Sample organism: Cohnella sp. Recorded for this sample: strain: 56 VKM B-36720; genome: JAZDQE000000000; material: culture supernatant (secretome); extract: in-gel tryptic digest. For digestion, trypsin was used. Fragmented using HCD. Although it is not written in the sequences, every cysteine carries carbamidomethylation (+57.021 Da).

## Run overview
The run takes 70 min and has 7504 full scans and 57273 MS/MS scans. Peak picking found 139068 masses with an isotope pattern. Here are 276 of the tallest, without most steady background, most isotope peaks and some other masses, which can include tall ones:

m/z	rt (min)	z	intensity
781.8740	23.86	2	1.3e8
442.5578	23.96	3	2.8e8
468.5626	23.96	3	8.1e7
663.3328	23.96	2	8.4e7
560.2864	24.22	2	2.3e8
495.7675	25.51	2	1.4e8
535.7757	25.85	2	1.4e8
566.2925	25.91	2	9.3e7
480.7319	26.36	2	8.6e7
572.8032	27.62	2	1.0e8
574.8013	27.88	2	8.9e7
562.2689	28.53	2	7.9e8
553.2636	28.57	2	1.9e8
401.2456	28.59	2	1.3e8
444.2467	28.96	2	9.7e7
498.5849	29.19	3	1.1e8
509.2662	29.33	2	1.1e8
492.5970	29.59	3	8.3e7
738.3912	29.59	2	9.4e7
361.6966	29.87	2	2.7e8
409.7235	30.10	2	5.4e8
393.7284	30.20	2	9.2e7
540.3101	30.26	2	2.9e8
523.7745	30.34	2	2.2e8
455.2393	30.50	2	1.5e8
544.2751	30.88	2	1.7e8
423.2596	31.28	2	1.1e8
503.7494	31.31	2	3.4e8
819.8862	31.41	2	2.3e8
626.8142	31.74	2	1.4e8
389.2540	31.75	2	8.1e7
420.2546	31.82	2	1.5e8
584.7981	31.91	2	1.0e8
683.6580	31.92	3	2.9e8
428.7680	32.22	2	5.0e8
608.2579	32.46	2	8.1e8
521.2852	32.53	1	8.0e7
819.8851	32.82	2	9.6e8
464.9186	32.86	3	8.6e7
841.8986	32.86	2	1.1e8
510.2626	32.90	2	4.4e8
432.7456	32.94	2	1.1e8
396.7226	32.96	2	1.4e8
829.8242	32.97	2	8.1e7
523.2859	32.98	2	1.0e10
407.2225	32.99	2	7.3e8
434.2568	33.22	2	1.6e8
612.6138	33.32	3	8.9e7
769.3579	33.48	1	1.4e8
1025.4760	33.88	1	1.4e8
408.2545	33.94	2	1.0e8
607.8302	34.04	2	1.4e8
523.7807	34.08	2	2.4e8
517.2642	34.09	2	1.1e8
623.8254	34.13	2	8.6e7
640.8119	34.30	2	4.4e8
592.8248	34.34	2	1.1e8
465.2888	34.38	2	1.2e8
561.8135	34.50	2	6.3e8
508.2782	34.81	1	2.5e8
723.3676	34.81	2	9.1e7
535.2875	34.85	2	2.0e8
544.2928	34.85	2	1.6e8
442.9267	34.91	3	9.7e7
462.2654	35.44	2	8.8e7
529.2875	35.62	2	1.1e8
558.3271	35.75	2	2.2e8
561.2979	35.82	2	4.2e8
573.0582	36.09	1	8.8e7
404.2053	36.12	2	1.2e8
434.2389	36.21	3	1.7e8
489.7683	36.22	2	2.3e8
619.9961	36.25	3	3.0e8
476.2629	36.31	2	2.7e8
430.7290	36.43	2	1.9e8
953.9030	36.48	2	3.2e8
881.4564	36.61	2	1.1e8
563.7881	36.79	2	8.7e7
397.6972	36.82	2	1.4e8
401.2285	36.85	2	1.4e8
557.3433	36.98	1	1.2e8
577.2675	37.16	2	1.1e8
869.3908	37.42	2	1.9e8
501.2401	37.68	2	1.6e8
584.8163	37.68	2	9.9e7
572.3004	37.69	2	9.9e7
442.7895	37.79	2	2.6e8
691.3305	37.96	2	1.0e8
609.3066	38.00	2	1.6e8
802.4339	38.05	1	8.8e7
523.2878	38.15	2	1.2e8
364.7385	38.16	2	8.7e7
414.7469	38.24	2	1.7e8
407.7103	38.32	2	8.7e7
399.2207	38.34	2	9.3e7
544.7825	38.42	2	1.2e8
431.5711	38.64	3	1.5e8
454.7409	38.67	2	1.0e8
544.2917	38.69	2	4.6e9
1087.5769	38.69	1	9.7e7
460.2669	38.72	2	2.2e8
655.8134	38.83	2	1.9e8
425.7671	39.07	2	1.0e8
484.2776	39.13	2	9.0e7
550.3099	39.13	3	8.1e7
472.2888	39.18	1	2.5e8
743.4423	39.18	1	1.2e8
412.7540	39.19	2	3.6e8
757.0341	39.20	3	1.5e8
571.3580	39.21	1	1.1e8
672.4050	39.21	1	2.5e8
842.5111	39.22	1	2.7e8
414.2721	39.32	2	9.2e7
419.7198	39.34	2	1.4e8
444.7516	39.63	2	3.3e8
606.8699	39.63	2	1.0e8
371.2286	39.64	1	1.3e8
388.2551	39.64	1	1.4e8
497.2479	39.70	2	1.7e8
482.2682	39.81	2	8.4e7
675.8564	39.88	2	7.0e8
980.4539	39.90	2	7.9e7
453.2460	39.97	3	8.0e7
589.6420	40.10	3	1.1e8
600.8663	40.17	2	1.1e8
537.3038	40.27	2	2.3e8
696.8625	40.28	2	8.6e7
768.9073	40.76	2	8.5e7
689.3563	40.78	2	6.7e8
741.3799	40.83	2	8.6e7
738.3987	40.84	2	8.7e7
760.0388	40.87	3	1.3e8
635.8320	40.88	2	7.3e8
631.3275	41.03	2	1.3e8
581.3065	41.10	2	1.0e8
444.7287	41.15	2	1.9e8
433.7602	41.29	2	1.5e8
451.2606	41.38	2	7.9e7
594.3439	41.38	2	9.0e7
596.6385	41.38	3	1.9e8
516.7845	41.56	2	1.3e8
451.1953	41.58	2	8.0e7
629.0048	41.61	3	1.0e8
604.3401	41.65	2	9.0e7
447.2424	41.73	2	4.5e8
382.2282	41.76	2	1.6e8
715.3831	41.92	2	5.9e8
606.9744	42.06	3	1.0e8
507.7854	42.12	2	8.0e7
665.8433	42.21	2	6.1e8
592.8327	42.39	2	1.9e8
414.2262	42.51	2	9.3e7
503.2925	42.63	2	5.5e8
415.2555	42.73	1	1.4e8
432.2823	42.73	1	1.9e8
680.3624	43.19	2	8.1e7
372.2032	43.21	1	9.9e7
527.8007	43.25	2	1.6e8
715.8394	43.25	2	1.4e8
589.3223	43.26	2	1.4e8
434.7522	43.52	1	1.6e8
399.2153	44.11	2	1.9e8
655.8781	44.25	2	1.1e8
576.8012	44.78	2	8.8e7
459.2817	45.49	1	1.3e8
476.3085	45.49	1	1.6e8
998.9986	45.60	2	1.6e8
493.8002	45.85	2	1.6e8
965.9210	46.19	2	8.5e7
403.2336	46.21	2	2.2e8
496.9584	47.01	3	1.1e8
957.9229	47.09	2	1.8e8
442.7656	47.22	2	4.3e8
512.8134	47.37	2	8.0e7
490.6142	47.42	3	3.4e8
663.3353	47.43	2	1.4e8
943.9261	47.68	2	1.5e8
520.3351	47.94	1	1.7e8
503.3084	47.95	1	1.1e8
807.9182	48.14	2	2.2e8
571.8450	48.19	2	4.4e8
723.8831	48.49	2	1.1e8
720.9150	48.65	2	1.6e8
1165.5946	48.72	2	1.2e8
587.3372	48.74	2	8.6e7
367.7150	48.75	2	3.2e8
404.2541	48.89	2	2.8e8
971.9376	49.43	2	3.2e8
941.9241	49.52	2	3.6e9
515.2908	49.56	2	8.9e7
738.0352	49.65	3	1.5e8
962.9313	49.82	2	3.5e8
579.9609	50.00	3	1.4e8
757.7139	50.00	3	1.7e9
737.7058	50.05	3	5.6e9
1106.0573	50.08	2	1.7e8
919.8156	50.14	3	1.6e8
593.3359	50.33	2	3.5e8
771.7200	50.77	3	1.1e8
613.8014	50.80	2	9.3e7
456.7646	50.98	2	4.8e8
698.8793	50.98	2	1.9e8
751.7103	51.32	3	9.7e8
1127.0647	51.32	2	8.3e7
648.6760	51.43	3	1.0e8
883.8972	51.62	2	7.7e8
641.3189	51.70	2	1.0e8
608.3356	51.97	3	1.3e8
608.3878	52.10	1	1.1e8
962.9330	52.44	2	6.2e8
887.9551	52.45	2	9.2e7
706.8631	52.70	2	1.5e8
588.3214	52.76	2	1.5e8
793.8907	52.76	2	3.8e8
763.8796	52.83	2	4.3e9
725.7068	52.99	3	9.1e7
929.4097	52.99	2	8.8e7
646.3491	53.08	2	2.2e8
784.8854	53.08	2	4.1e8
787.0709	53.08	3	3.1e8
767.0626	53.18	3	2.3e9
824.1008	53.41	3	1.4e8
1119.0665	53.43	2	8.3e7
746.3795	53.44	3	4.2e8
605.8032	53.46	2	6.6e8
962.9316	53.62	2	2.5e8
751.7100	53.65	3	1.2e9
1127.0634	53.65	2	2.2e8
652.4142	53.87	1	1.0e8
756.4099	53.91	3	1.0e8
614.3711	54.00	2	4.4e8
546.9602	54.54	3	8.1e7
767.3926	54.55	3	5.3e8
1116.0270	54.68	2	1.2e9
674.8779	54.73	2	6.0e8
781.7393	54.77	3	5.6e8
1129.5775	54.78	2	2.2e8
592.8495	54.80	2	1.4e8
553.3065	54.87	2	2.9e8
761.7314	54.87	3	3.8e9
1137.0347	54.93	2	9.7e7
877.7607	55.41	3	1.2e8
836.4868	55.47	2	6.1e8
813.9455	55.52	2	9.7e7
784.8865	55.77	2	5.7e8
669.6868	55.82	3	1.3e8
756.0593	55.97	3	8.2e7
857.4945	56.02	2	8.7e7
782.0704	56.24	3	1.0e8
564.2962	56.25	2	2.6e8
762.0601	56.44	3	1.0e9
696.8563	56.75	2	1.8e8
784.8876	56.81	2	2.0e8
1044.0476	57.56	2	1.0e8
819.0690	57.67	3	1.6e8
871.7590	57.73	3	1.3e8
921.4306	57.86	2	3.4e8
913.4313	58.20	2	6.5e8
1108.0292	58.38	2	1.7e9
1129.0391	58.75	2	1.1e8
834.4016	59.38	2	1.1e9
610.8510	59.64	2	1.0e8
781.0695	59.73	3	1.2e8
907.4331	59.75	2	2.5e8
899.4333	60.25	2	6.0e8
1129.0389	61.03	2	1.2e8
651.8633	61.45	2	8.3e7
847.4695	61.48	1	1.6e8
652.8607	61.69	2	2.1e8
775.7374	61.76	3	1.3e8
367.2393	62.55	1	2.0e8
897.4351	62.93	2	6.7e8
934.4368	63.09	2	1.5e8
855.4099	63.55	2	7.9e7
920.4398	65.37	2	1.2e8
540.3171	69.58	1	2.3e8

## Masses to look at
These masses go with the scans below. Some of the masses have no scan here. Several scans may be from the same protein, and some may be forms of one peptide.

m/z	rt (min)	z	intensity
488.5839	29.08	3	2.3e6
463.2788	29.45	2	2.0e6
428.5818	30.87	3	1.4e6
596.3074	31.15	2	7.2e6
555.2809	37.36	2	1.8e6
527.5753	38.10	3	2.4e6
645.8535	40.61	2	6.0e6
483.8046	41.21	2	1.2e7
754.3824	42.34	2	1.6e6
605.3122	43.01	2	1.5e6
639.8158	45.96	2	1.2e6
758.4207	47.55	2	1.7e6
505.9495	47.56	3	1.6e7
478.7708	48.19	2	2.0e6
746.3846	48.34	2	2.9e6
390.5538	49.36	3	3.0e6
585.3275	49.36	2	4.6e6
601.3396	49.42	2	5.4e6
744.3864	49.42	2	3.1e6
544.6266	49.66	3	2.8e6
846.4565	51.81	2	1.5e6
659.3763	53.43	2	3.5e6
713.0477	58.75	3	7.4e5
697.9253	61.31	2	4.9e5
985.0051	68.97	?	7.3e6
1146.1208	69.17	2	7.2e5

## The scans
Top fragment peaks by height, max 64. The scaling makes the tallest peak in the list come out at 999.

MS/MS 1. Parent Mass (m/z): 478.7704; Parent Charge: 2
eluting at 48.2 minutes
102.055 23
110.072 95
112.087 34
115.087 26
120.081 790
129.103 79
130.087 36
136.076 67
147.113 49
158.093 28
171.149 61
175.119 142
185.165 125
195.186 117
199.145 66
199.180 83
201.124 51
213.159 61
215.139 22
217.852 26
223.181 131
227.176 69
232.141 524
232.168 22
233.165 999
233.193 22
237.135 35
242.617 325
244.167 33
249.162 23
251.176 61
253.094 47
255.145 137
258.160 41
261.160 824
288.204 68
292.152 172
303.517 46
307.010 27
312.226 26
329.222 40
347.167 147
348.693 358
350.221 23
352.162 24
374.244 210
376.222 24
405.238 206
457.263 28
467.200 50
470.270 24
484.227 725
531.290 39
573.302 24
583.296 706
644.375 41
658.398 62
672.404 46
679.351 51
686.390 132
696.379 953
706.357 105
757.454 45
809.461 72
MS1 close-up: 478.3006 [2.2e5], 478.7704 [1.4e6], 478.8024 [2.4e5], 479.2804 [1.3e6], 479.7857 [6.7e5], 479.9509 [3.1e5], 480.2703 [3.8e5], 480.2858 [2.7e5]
Interpretation: FLLVHDGR (99%)
Source protein: Tail sheath protein (DFP98_1047, A0A3D9KGM3, Cohnella phaseoli)
Ions assigned: immonium H (110.072), immonium R-NH3 (112.087), immonium F (120.081), y1-NH3 (158.093), y1 (175.119), internal-LV-CO (185.165), internal-LL-CO (199.180), internal-LV (213.159), internal-LL (227.176), y2 (232.141), a2 (233.165), internal-VH (237.135), y4++ (242.617), internal-HD (253.094), b2 (261.160), y5++ (292.152), y3 (347.167), y6++ (348.693), internal-LVH (350.221), internal-VHD (352.162), b3 (374.244), y7++ (405.238), y4-NH3 (467.200), y4 (484.227), y5 (583.296), y6-NH3 (679.351), y6 (696.379), y7 (809.461)

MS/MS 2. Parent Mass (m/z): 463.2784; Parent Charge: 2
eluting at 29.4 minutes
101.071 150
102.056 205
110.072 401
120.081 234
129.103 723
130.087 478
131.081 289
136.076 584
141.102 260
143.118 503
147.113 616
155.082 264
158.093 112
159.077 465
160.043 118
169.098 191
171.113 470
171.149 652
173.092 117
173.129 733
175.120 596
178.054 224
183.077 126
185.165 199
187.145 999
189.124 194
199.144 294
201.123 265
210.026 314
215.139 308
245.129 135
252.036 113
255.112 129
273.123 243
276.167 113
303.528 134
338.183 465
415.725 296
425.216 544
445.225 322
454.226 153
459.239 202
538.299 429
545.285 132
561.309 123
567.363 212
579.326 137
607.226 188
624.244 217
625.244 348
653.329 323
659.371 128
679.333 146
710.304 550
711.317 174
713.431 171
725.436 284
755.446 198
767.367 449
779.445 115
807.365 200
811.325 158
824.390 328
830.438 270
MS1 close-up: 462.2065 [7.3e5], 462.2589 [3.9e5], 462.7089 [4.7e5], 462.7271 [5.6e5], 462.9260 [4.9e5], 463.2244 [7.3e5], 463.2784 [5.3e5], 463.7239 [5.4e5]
Interpretation: none found

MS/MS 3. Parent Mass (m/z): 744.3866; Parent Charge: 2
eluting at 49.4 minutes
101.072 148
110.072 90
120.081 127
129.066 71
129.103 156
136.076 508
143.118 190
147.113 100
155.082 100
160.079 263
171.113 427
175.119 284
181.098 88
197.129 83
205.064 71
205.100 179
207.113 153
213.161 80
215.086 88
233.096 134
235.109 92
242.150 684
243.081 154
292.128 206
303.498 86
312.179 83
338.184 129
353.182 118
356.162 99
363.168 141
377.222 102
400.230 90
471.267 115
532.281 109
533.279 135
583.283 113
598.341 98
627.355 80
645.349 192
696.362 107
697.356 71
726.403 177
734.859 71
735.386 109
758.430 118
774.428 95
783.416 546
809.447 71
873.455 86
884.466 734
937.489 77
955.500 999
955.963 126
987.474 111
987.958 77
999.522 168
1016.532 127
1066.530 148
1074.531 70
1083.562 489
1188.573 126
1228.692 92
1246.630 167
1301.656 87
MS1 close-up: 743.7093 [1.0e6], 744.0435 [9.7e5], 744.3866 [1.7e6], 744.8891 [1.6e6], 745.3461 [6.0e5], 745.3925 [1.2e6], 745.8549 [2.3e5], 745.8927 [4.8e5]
Interpretation: GLAYQATGGAFIYR (85%) / ALGYQATGGAFIYR (15%)
Another sequence also explains some of the peaks.
Source protein: Carbohydrate ABC transporter substrate-binding protein (KB449_28920, A0ABT6TQF6, Cohnella hashimotonis)
Ions assigned (first sequence): immonium Q (101.072), immonium F (120.081), internal-GA (129.066), immonium Y (136.076), a2 (143.118), b2 (171.113), y1 (175.119), internal-AY-CO (207.113), internal-AY (235.109), b3 (242.150), internal-YQ (292.128), y2 (338.184), internal-AYQ (363.168), b5 (533.279), y4 (598.341), y6 (726.403), precursor-H2O++ (735.386), y7 (783.416), y8 (884.466), y9-H2O (937.489), y9 (955.500), y10-NH3 (1066.530), y10 (1083.562), y11 (1246.630)

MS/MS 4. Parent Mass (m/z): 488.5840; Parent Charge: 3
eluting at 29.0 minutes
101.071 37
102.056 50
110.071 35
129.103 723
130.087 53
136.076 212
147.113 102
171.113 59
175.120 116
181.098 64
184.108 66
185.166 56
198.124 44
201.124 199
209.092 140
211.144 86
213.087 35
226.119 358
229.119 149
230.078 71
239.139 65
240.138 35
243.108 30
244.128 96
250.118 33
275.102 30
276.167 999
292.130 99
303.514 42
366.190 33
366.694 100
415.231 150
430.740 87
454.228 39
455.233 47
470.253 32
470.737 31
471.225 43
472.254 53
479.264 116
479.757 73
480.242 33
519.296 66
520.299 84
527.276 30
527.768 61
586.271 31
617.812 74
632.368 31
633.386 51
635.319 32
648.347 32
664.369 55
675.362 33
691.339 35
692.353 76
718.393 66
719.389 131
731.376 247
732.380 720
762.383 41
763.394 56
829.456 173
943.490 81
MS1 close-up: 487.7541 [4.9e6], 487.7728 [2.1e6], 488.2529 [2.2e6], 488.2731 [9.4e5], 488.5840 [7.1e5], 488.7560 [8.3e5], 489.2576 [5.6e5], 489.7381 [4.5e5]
Interpretation: VEYQNPGASVKDR isolated at M+1 (45%) / something else (55%)
Source protein: Cysteine synthase (cysK, A0ABT6TR73, Cohnella hashimotonis), if the peptide is right
Ions assigned: immonium Q (101.071), immonium E (102.056), immonium Y (136.076), y1 (175.120), a2 (201.124), b2 (229.119), y8++ (415.231), y9++ (472.254), y10-H2O++ (527.276), y10-NH3++ (527.768), y11++ (617.812), y8 (829.456), y9 (943.490)

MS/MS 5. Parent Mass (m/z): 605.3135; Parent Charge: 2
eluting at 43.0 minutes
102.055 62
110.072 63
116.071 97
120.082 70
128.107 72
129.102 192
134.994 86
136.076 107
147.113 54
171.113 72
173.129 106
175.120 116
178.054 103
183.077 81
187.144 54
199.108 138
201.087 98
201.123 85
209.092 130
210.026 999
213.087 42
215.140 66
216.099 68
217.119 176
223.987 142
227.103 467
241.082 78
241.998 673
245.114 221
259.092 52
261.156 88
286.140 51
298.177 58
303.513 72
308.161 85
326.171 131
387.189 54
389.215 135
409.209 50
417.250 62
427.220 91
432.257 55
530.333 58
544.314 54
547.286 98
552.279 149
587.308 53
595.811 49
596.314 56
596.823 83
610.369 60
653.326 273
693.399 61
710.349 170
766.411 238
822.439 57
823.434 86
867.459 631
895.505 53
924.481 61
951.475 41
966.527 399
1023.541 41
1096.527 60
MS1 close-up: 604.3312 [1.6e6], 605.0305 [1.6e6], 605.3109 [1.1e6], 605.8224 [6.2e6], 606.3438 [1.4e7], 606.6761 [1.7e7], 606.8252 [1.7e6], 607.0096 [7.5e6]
Interpretation: IGDTLYDGSLR (90%)
Source protein: ATP synthase subunit delta (atpH, A0ABT6TWB9, Cohnella hashimotonis)
Ions assigned: immonium Y (136.076), b2 (171.113), y1 (175.120), b3 (286.140), b4 (387.189), y4 (432.257), y5 (547.286), y6 (710.349), y7 (823.434), y8 (924.481), y10 (1096.527)

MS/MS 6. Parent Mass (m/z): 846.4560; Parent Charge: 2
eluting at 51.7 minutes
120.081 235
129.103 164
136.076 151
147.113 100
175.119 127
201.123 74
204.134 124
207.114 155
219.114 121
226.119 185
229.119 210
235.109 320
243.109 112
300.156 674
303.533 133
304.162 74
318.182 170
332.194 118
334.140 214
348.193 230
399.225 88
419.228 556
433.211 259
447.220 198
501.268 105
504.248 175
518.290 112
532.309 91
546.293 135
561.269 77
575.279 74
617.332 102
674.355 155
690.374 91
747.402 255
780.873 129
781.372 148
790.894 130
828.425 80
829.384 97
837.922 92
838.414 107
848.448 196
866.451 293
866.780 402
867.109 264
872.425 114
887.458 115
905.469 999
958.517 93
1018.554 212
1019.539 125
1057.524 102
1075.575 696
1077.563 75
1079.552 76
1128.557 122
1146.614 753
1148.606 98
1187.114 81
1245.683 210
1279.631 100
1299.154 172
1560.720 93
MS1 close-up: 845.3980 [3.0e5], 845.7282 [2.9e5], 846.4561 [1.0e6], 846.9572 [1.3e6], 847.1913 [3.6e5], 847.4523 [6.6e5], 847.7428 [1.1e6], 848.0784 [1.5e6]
Interpretation: LDAFVAGIGTGGTISGAGK (99%)
Source protein: Cysteine synthase (cysK, A0ABT6TR73, Cohnella hashimotonis)
Ions assigned: immonium F (120.081), y1-H2O (129.103), y1 (147.113), a2 (201.123), y2 (204.134), internal-AF (219.114), b2 (229.119), b3 (300.156), internal-AFV (318.182), y4 (332.194), internal-DAF (334.140), y5 (419.228), internal-DAFV (433.211), b4 (447.220), y12-NH3++ (501.268), y6 (532.309), b5 (546.293), b6 (617.332), b7 (674.355), y8 (690.374), y9 (747.402), y10 (848.448), y11-H2O (887.458), y11 (905.469), y12 (1018.554), y13 (1075.575), y14 (1146.614), y15 (1245.683)

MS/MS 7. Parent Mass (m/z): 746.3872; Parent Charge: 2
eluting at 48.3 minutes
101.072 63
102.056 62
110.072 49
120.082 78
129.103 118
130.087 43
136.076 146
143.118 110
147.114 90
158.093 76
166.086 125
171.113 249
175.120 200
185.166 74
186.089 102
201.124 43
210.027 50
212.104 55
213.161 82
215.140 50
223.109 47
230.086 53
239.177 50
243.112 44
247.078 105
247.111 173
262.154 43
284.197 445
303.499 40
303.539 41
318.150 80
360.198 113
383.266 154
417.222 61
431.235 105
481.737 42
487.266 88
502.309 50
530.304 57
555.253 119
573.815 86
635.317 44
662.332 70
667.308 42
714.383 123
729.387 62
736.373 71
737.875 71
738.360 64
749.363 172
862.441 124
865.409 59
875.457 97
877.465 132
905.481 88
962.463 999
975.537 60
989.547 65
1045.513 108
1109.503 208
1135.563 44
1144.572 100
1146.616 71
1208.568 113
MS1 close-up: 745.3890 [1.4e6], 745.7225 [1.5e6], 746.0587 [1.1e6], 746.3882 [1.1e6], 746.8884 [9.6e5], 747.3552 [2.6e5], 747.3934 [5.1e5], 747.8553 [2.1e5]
Interpretation: AVIVM[Oxidation]PETMSLER (99%)
Source protein: Cysteine synthase (cysK, A0ABT6TR73, Cohnella hashimotonis)
Ions assigned: immonium E (102.056), a2 (143.118), y1-NH3 (158.093), b2 (171.113), y1 (175.120), internal-VI-CO (185.166), internal-SL (201.124), internal-VI (213.161), internal-VM[Oxidation] (247.111), b3 (284.197), internal-IVM[Oxidation] (360.198), b4 (383.266), y8++ (481.737), a5 (502.309), b5 (530.304), y9++ (555.253), y5 (635.317), precursor-CH4SO++ (714.383), y6 (736.373), precursor-NH3++ (737.875), y7 (865.409), y8 (962.463), y9 (1109.503), y10-CH4SO (1144.572), y10 (1208.568)

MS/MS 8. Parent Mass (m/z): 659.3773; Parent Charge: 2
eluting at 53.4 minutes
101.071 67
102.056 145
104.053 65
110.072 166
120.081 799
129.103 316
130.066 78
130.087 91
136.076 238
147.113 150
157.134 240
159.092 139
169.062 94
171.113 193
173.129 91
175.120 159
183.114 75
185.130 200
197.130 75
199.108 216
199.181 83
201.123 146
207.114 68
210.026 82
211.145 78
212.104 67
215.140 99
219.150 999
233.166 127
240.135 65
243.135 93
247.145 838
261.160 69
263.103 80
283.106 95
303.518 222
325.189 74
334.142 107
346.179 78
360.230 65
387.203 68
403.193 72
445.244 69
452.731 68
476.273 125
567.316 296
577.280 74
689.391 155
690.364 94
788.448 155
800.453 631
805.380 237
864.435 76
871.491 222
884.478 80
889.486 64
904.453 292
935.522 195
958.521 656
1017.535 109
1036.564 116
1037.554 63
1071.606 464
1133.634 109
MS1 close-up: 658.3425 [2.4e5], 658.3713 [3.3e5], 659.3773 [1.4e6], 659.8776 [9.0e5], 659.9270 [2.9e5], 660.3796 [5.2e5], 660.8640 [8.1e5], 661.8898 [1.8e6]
Interpretation: VFLSAPNITLDK (99%)
Source protein: ATP synthase subunit delta (atpH, A0ABT6TWB9, Cohnella hashimotonis)
Ions assigned: immonium F (120.081), y1-H2O (129.103), y1-NH3 (130.087), y1 (147.113), internal-LS-CO (173.129), internal-LS-H2O (183.114), internal-IT-H2O (197.130), internal-LS (201.123), internal-PN (212.104), internal-IT (215.140), a2 (219.150), internal-FL-CO (233.166), b2 (247.145), internal-FL (261.160), internal-PNI (325.189), b3 (360.230), y4 (476.273), y7 (800.453), y8 (871.491), y9 (958.521), y10 (1071.606)

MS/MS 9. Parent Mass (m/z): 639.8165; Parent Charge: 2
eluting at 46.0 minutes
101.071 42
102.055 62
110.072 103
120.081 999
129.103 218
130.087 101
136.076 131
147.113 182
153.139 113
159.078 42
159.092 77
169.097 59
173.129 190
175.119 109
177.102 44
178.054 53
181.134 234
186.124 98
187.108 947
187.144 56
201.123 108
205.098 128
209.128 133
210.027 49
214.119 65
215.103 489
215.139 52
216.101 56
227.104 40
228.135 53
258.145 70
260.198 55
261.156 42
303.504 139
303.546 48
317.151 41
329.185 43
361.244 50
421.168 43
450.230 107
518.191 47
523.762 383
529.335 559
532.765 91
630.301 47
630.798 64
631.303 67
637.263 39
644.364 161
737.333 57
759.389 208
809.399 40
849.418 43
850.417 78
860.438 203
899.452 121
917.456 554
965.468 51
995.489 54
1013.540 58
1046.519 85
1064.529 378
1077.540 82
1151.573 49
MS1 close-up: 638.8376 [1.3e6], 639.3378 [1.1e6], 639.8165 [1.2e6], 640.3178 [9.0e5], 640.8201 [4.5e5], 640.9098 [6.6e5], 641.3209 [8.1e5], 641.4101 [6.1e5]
Interpretation: DVFGTDDPATIK (99%)
Source protein: Carbohydrate ABC transporter substrate-binding protein (KB449_28920, A0ABT6TQF6, Cohnella hashimotonis)
Ions assigned: immonium F (120.081), y1-H2O (129.103), y1-NH3 (130.087), y1 (147.113), internal-GT (159.078), internal-PA (169.097), internal-FG-CO (177.102), a2 (187.108), internal-TI-CO (187.144), internal-FG (205.098), b2 (215.103), internal-TI (215.139), y2 (260.198), y3 (361.244), y9-H2O++ (450.230), y10-H2O++ (523.762), y5 (529.335), y10++ (532.765), precursor-NH3++ (631.303), y6 (644.364), y7 (759.389), y8 (860.438), y9-H2O (899.452), y9 (917.456), y10-H2O (1046.519), y10 (1064.529)

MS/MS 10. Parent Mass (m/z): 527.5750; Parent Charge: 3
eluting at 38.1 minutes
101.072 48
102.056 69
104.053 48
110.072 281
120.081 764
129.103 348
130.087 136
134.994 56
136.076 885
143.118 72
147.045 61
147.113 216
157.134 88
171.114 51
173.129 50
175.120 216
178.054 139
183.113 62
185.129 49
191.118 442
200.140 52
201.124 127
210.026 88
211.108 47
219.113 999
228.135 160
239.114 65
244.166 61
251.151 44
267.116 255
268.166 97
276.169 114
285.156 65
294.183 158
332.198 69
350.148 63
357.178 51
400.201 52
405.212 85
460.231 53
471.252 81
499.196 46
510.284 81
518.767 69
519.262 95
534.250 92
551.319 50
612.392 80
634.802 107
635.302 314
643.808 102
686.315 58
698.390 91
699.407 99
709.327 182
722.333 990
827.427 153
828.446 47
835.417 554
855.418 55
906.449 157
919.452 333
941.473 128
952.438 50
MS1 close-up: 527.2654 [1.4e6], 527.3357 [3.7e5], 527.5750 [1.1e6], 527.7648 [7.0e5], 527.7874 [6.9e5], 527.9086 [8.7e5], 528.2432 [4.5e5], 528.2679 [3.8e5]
Interpretation: YMETHPDANVEFK (90%)
Source protein: Carbohydrate ABC transporter substrate-binding protein (KB449_28920, A0ABT6TQF6, Cohnella hashimotonis)
Ions assigned: immonium E (102.056), immonium M (104.053), immonium H (110.072), immonium F (120.081), y1-H2O (129.103), y1-NH3 (130.087), immonium Y (136.076), y1 (147.113), a2 (267.116), y2-H2O (276.169), internal-ANV (285.156), y2 (294.183), internal-HPD (350.148), y3-H2O (405.212), y8++ (460.231), internal-METH (499.196), y11-H2O++ (634.802), y11++ (643.808), y12++ (709.327), y8 (919.452)

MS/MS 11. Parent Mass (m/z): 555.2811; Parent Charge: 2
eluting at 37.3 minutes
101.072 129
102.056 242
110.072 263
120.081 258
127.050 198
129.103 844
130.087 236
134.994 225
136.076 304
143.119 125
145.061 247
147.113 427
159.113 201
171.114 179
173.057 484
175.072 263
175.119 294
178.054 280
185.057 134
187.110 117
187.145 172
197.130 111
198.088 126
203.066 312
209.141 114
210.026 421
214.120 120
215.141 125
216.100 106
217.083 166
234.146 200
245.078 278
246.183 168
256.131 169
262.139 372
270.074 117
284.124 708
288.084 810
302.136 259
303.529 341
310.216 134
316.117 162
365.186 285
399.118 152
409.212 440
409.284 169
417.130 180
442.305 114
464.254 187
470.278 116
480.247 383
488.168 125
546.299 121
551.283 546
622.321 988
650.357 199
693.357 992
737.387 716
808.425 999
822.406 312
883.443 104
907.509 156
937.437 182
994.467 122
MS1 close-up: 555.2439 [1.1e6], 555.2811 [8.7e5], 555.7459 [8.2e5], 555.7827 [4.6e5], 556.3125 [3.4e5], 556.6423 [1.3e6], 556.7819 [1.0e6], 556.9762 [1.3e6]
Interpretation: DSVASSVVMSK (99%)
Source protein: Carbohydrate ABC transporter substrate-binding protein (KB449_28920, A0ABT6TQF6, Cohnella hashimotonis)
Ions assigned: y1-H2O (129.103), y1-NH3 (130.087), y1 (147.113), a2 (175.072), b2-H2O (185.057), b2 (203.066), y2 (234.146), b3-H2O (284.124), b3 (302.136), y3 (365.186), y4 (464.254), y5-NH3 (546.299), y6 (650.357), y7 (737.387), y8 (808.425)

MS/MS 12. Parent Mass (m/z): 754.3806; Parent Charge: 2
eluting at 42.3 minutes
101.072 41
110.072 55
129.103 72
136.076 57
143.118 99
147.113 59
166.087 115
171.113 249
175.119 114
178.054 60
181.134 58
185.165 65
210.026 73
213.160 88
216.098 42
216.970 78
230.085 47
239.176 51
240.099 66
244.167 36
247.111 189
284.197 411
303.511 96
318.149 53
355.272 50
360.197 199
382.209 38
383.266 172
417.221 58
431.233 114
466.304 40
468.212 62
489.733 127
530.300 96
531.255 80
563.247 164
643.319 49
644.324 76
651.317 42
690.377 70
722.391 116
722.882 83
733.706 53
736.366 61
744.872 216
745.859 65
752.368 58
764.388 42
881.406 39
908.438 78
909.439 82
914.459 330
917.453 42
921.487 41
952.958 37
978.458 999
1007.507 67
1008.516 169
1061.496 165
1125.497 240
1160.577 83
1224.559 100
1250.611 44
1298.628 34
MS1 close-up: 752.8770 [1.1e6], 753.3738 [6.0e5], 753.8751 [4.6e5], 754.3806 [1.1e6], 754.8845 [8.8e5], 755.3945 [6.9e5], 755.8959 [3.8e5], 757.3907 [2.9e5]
Against scan 7, the neutral mass is about 15.99 Da heavier. Shared peaks include that scan's b2, b3, b4, b5 and y1. Moved by the same mass, divided by the ion's charge: scan 7's y5 to 651.317, y6 to 752.368, y7 to 881.406, y8 to 978.458, y8++ to 489.733.
Interpretation: AVIVM[Oxidation]PETM[Oxidation]SLER (99%)
Source protein: Cysteine synthase (cysK, A0ABT6TR73, Cohnella hashimotonis)
Ions assigned: a2 (143.118), b2 (171.113), y1 (175.119), internal-VI-CO (185.165), internal-VI (213.160), internal-VM[Oxidation] (247.111), b3 (284.197), a4 (355.272), internal-IVM[Oxidation] (360.197), b4 (383.266), b5-CH4SO (466.304), y8++ (489.733), b5 (530.300), y9-CH4SO++ (531.255), y9++ (563.247), y5 (651.317), y6 (752.368), y7 (881.406), y8-CH4SO (914.459), y8 (978.458), y9-CH4SO (1061.496), y9 (1125.497), y10 (1224.559)

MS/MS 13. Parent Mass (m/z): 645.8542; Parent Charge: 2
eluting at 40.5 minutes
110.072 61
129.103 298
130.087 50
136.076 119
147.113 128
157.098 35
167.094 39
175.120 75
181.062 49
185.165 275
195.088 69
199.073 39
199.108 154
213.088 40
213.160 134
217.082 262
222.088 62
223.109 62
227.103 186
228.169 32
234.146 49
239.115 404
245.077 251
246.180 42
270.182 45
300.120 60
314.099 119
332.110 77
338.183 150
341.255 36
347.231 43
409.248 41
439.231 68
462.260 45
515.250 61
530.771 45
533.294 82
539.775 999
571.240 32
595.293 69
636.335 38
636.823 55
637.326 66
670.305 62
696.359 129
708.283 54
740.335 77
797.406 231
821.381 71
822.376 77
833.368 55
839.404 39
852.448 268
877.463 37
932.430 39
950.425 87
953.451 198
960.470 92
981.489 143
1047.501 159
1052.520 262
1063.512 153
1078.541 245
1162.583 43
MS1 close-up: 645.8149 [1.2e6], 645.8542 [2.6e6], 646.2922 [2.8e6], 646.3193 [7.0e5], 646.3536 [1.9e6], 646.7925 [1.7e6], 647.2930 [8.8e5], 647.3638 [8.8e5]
Interpretation: IVPEGSAEVYVK (99%)
Source protein: Cysteine synthase (cysK, A0ABT6TR73, Cohnella hashimotonis)
Ions assigned: y1-H2O (129.103), y1-NH3 (130.087), immonium Y (136.076), y1 (147.113), a2 (185.165), b2 (213.160), y2-H2O (228.169), y2 (246.180), y3 (409.248), y10-H2O++ (530.771), y10++ (539.775), internal-PEGSAE (571.240), b7-H2O (636.335), y8 (852.448), y9 (981.489), y10 (1078.541)

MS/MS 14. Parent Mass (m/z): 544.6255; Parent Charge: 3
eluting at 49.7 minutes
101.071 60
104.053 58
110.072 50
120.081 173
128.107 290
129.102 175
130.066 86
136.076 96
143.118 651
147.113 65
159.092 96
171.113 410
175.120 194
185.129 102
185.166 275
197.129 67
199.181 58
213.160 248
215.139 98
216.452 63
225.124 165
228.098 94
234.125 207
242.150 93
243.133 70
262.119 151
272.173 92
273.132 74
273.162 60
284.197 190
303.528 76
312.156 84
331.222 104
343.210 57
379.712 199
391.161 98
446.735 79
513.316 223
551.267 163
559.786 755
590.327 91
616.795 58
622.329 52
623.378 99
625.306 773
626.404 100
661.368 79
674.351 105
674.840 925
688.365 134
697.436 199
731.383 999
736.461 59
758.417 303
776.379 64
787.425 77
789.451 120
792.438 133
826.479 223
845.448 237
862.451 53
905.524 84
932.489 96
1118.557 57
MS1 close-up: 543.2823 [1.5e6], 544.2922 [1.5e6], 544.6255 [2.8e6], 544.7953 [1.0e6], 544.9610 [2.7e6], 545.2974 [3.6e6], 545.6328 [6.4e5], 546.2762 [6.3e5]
Against scan 12, this peptide measures about 124.11 Da heavier. Shared peaks include scan 12's b2, b3 and y1. Moved by the same mass, divided by the ion's charge: scan 12's y9++ to 625.306 (y10++ here).
Interpretation: AVIVMPETMSLERR (99%)
Source protein: Cysteine synthase (cysK, A0ABT6TR73, Cohnella hashimotonis)
Ions assigned: immonium M (104.053), a2 (143.118), b2 (171.113), y1 (175.120), internal-VI-CO (185.166), internal-VI (213.160), internal-LE-CO (215.139), internal-LE-H2O (225.124), internal-LE (243.133), b3 (284.197), y2 (331.222), y7++ (446.735), y9-NH3++ (551.267), y9++ (559.786), y10-NH3++ (616.795), y10++ (625.306), y11++ (674.840), y12++ (731.383), y9 (1118.557)

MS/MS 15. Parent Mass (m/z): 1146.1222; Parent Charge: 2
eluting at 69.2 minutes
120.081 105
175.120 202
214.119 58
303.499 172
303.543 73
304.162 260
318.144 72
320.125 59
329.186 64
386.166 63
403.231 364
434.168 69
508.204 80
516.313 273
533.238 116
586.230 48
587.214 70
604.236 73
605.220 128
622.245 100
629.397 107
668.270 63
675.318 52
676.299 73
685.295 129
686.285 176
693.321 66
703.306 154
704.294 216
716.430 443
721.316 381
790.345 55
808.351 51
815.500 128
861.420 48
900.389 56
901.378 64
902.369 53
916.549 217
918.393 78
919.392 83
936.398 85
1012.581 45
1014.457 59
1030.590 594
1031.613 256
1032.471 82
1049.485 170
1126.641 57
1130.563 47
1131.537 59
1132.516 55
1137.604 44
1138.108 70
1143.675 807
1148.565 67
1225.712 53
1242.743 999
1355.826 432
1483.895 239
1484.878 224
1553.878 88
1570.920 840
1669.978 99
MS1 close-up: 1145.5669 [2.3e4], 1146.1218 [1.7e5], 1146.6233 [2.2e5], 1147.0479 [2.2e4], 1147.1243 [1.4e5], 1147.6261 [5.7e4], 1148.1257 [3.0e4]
Interpretation: STFGDNVSQIVLNTVSLLVER (99%)
Source protein: ATP synthase subunit delta (atpH, A0ABT6TWB9, Cohnella hashimotonis)
Ions assigned: immonium F (120.081), y1 (175.120), internal-NV (214.119), y2 (304.162), b3-H2O (318.144), internal-FGD (320.125), internal-GDNV (386.166), y3 (403.231), internal-FGDN (434.168), b5 (508.204), y4 (516.313), b6-H2O (604.236), b6-NH3 (605.220), b6 (622.245), y5 (629.397), a7 (693.321), b7-H2O (703.306), b7-NH3 (704.294), y6 (716.430), b7 (721.316), b8-H2O (790.345), b8 (808.351), y7 (815.500), y8 (916.549), b9-H2O (918.393), b9-NH3 (919.392), b9 (936.398), y9-H2O (1012.581), y9 (1030.590), b10-NH3 (1032.471), b10 (1049.485), y10-NH3 (1126.641), b11-H2O (1130.563), b11-NH3 (1131.537), precursor-NH3++ (1137.604), precursor-NH3++ isotope (1138.108), y10 (1143.675), b11 (1148.565), y11-NH3 (1225.712), y11 (1242.743), y12 (1355.826), y13 (1483.895), y14-NH3 (1553.878), y14 (1570.920), y15 (1669.978)

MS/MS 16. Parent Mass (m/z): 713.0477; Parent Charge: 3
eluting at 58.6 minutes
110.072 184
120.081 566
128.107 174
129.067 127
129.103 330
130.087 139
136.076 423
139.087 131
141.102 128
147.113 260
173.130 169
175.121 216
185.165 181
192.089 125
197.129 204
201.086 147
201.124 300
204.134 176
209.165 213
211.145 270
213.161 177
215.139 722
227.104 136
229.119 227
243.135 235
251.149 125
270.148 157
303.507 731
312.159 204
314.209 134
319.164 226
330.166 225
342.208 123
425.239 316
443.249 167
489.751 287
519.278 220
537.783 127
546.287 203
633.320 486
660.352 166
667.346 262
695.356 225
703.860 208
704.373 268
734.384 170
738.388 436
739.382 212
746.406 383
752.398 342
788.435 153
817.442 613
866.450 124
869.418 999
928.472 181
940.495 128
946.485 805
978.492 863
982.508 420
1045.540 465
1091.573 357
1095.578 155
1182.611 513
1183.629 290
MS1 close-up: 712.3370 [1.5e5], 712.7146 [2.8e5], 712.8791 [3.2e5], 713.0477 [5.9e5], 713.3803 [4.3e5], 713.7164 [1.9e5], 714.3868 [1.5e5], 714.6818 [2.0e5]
Interpretation: IHLETTGPEIVEAINSLDGK isolated at M+1 (99%)
Source protein: Cysteine synthase (cysK, A0ABT6TR73, Cohnella hashimotonis)
Ions assigned: immonium H (110.072), y1-H2O (129.103), y1-NH3 (130.087), y1 (147.113), y2 (204.134), b2 (251.149), y3 (319.164), b9++ (489.751), y5 (519.278), b10++ (546.287), y6 (633.320), b12++ (660.352), b7-H2O (734.384), y7 (746.406), b7 (752.398), y8 (817.442), y9-H2O (928.472), y9 (946.485), b9 (978.492), y10 (1045.540), b10 (1091.573)

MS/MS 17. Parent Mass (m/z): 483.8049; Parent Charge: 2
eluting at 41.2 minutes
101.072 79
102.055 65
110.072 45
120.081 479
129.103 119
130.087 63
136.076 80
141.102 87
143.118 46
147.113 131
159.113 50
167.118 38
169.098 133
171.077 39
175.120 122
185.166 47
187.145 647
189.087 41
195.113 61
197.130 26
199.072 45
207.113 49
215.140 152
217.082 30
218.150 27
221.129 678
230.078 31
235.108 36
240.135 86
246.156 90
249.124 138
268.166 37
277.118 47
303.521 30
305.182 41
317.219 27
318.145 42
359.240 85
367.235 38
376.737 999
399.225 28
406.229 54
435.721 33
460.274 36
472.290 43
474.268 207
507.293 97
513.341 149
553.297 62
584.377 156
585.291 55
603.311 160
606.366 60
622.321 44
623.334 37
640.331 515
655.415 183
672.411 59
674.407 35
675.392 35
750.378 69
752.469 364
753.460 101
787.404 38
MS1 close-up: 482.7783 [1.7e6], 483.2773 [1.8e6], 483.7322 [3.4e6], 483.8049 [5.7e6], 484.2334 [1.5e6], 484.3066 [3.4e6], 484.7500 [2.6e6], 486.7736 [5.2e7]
Interpretation: TLPAAPVAVK (99%)
Source protein: Stalk domain-containing protein (KB449_36155, A0ABT6TU81, Cohnella hashimotonis)
Ions assigned: y1-H2O (129.103), y1-NH3 (130.087), y1 (147.113), a2 (187.145), b2-H2O (197.130), b2 (215.140), internal-PAA (240.135), internal-APV (268.166), y3 (317.219), internal-PVAV (367.235), y8++ (376.737), internal-PAAPVA (507.293), y5 (513.341), y6 (584.377), y7 (655.415), y8 (752.469)

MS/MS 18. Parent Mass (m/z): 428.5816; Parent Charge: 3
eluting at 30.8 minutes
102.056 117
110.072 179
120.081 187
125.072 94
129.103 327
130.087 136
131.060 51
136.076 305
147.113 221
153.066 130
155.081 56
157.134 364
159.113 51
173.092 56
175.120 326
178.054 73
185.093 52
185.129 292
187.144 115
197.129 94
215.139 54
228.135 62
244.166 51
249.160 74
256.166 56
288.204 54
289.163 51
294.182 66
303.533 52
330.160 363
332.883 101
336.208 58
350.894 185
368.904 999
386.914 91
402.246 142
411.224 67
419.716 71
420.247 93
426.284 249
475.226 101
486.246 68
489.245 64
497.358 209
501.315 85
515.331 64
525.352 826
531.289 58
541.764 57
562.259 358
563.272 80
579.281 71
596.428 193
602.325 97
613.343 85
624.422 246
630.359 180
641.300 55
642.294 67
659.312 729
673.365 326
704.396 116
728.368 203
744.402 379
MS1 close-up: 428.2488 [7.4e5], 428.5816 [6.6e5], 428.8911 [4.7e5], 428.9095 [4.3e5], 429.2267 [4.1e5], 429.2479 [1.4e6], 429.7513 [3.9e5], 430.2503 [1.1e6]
Interpretation: RVVAVVPSNGER isolated at M+1 (99%)
Source protein: Cysteine synthase (cysK, A0ABT6TR73, Cohnella hashimotonis)
Ions assigned: immonium E (102.056), y1 (175.120), y6++ (330.160), b4 (426.284), y4 (475.226), a5 (497.358), b5 (525.352), y5 (562.259), a6 (596.428), b6 (624.422), y6-H2O (641.300), y6 (659.312)

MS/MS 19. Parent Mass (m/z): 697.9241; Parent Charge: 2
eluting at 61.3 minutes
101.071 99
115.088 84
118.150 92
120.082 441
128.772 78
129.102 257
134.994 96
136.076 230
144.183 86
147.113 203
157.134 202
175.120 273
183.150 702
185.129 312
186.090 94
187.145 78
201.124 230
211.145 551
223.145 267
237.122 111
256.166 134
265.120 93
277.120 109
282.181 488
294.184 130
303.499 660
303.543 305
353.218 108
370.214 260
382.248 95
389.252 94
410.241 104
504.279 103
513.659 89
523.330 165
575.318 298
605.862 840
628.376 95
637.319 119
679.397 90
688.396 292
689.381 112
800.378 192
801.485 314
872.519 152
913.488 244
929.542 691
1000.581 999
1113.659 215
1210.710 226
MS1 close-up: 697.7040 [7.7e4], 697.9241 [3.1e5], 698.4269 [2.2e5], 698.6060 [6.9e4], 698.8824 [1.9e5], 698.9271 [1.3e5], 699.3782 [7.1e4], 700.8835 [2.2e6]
Interpretation: IAPLAGALLADTIR (99%)
Source protein: Transport permease protein (DFP98_10691, A0A3D9KDK8, Cohnella phaseoli)
Ions assigned: a2 (157.134), y1 (175.120), internal-PL-CO (183.150), b2 (185.129), internal-PL (211.145), b3 (282.181), internal-APLA (353.218), y3 (389.252), internal-PLAGA (410.241), y4 (504.279), b6 (523.330), y5 (575.318), y12++ (605.862), y6 (688.396), y7 (801.485), y8 (872.519), y9 (929.542), y10 (1000.581), y11 (1113.659), y12 (1210.710)

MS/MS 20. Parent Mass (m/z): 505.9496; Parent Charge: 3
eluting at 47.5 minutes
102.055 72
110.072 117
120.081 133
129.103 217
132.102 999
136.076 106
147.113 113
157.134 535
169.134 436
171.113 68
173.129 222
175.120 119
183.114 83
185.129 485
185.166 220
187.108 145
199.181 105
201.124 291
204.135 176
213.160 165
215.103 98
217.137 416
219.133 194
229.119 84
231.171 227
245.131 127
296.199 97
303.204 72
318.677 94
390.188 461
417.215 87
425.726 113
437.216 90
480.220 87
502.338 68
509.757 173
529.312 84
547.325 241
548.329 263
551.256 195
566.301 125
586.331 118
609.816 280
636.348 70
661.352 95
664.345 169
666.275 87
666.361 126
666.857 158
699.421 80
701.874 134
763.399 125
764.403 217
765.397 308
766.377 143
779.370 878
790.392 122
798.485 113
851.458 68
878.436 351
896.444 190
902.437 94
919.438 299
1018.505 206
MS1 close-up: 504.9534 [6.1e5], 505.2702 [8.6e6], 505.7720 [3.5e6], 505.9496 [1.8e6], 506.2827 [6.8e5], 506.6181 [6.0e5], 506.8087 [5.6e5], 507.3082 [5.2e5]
Interpretation: IAISIVEEAEKEGK (99%)
Source protein: Cysteine synthase (cysK, A0ABT6TR73, Cohnella hashimotonis)
Ions assigned: immonium E (102.055), y1-H2O (129.103), y1 (147.113), a2 (157.134), b2 (185.129), y2-NH3 (187.108), y2 (204.135), y9++ (509.757), y10++ (566.301), y11++ (609.816), y6 (661.352), y12++ (666.361), y12++ isotope (666.857), y13++ (701.874), y7 (790.392), y8 (919.438), y9 (1018.505)

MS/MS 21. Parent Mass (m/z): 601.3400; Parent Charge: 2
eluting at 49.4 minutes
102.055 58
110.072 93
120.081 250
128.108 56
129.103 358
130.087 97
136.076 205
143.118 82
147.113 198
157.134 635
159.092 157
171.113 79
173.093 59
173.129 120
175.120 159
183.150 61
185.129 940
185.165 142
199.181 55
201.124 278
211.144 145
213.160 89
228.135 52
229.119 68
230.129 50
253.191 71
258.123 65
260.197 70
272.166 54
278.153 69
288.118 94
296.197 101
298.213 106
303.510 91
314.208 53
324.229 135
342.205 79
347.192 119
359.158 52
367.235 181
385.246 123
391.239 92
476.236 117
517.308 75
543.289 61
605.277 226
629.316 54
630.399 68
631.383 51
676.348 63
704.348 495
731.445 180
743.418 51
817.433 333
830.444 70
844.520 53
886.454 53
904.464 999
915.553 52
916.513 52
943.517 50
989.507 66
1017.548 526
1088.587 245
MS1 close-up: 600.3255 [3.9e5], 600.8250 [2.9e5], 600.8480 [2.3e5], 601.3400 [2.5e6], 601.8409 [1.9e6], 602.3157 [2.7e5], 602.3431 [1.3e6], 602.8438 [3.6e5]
Relative to scan 20, this peptide measures about 314.16 Da lighter. Recurring here: scan 20's b2 and y1. Moved by the same mass: that scan's y6 to 347.192 (y3 here), y7 to 476.236 (y4 here), y8 to 605.277 (y5 here), y9 to 704.348 (y6 here).
Interpretation: IAISIVEEAEK (99%)
Source protein: Cysteine synthase (cysK, A0ABT6TR73, Cohnella hashimotonis)
Ions assigned: immonium E (102.055), y1-H2O (129.103), y1-NH3 (130.087), y1 (147.113), a2 (157.134), internal-IS-CO (173.129), b2 (185.129), internal-IV-CO (185.165), internal-IS (201.124), internal-IV (213.160), internal-VE (229.119), internal-ISI-H2O (296.197), b3 (298.213), internal-ISI (314.208), internal-IVE (342.205), y3 (347.192), b4-H2O (367.235), b4 (385.246), y4 (476.236), y5 (605.277), y6 (704.348), y7 (817.433), y8-H2O (886.454), y8 (904.464), y9 (1017.548), y10 (1088.587)

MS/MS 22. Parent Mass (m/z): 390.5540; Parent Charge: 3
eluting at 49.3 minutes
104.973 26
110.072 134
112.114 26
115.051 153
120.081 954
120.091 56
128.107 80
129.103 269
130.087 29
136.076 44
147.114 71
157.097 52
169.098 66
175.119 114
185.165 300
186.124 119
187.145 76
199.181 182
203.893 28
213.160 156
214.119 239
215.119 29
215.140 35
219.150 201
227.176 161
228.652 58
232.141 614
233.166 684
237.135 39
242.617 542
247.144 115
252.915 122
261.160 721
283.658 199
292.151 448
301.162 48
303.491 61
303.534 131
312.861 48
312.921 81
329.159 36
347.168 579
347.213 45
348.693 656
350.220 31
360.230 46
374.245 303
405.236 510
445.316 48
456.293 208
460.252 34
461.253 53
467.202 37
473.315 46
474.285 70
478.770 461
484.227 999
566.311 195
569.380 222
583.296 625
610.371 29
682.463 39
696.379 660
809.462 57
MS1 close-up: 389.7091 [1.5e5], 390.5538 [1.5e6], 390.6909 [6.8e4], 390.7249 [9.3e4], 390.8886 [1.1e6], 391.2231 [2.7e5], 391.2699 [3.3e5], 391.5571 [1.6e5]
Relative to scan 1, the neutral mass is about 213.11 Da heavier. Recurring here: scan 1's y4, y4++, y5, y5++, y6, y6++, y7 and y7++.
Interpretation: GGVFLLVHDGR (99%)
Source protein: Tail sheath protein (DFP98_1047, A0A3D9KGM3, Cohnella phaseoli)
Ions assigned: immonium H (110.072), b2 (115.051), immonium F (120.081), internal-GV-CO (129.103), internal-GV (157.097), y1 (175.119), internal-LV-CO (185.165), a3 (186.124), internal-LL-CO (199.181), internal-LV (213.160), b3 (214.119), internal-VF-CO (219.150), internal-LL (227.176), y2 (232.141), internal-FL-CO (233.166), internal-VH (237.135), y4++ (242.617), internal-VF (247.144), internal-FL (261.160), y5++ (292.151), y3-H2O (329.159), y3 (347.168), y6++ (348.693), internal-LVH (350.220), internal-VFL (360.230), internal-FLL (374.245), y7++ (405.236), y4-NH3 (467.202), internal-VFLL (473.315), y8++ (478.770), y4 (484.227), y5 (583.296), y6 (696.379), y7 (809.462)

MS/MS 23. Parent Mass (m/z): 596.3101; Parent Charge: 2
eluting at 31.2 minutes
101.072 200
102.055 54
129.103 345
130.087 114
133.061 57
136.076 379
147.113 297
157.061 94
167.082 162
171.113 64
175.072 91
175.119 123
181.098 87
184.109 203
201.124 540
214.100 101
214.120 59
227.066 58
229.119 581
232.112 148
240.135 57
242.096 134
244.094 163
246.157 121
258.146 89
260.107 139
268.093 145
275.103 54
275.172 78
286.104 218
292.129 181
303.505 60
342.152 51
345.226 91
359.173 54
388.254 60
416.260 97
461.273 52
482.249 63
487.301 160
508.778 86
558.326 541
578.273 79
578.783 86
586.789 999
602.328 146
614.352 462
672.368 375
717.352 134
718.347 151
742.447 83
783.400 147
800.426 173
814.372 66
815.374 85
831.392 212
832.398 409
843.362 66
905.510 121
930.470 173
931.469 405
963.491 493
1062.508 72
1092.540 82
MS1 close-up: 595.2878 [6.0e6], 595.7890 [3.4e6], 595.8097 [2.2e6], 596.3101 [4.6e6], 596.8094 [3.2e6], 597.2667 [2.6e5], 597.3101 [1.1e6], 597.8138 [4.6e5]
Interpretation: VEYQNPGASVK (90%)
Source protein: Cysteine synthase (cysK, A0ABT6TR73, Cohnella hashimotonis)
Ions assigned: immonium Q (101.072), immonium E (102.055), y1-H2O (129.103), y1-NH3 (130.087), immonium Y (136.076), y1 (147.113), a2 (201.124), b2 (229.119), internal-ASV-H2O (240.135), internal-ASV (258.146), y5 (461.273), y9++ (482.249), y6 (558.326), y7 (672.368), y8-NH3 (783.400), y8 (800.426), y9 (963.491), y10 (1092.540)

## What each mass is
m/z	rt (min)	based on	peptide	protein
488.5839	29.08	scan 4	VEYQNPGASVKDR isolated at M+1 (only a guess)	cysK, if the peptide is right
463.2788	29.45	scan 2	unassigned	-
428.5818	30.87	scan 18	RVVAVVPSNGER isolated at M+1	cysK
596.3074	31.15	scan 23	VEYQNPGASVK	cysK
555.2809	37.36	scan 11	DSVASSVVMSK	Carbohydrate ABC transporter substrate-binding protein (A0ABT6TQF6)
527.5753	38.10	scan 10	YMETHPDANVEFK	Carbohydrate ABC transporter substrate-binding protein (A0ABT6TQF6)
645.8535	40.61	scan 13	IVPEGSAEVYVK	cysK
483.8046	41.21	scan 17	TLPAAPVAVK	Stalk domain-containing protein (A0ABT6TU81)
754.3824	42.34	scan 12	AVIVM[Oxidation]PETM[Oxidation]SLER	cysK
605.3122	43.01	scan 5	IGDTLYDGSLR	atpH
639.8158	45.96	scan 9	DVFGTDDPATIK	Carbohydrate ABC transporter substrate-binding protein (A0ABT6TQF6)
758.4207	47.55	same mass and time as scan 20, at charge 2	IAISIVEEAEKEGK	cysK
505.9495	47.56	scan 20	IAISIVEEAEKEGK	cysK
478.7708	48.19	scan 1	FLLVHDGR	Tail sheath protein (A0A3D9KGM3)
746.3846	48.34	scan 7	AVIVM[Oxidation]PETMSLER	cysK
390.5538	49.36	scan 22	GGVFLLVHDGR	Tail sheath protein (A0A3D9KGM3)
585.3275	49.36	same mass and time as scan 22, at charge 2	GGVFLLVHDGR	Tail sheath protein (A0A3D9KGM3)
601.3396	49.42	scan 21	IAISIVEEAEK	cysK
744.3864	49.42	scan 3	GLAYQATGGAFIYR	Carbohydrate ABC transporter substrate-binding protein (A0ABT6TQF6)
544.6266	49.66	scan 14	AVIVMPETMSLERR	cysK
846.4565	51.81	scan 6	LDAFVAGIGTGGTISGAGK	cysK
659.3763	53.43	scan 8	VFLSAPNITLDK	atpH
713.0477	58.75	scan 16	IHLETTGPEIVEAINSLDGK isolated at M+1	cysK
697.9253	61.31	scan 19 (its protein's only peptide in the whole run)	IAPLAGALLADTIR	Transport permease protein (A0A3D9KDK8) (rests on one peptide)
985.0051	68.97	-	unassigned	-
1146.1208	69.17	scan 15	STFGDNVSQIVLNTVSLLVER	atpH

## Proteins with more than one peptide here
- Scans 1 and 22: 2 peptides of Tail sheath protein (DFP98_1047, A0A3D9KGM3, Cohnella phaseoli). These scans cover residues 353-363 of its 482 residues.
- Scans 3, 9, 10 and 11: 4 peptides of Carbohydrate ABC transporter substrate-binding protein (KB449_28920, A0ABT6TQF6, Cohnella hashimotonis). These scans cover residues 75-87, 170-183, 189-200 and 384-394 of its 468 residues.
- Scans 5, 8 and 15: 3 peptides of ATP synthase subunit delta (atpH, A0ABT6TWB9, Cohnella hashimotonis). These scans cover residues 47-58, 65-85 and 157-167 of its 181 residues.
- Scans 6, 7, 12, 13, 14, 16, 18, 20, 21 and 23: 9 peptides of Cysteine synthase (cysK, A0ABT6TR73, Cohnella hashimotonis). These scans cover residues 23-45, 48-61, 91-104, 154-192 and 290-301 of its 312 residues. Scan 4 may belong here too.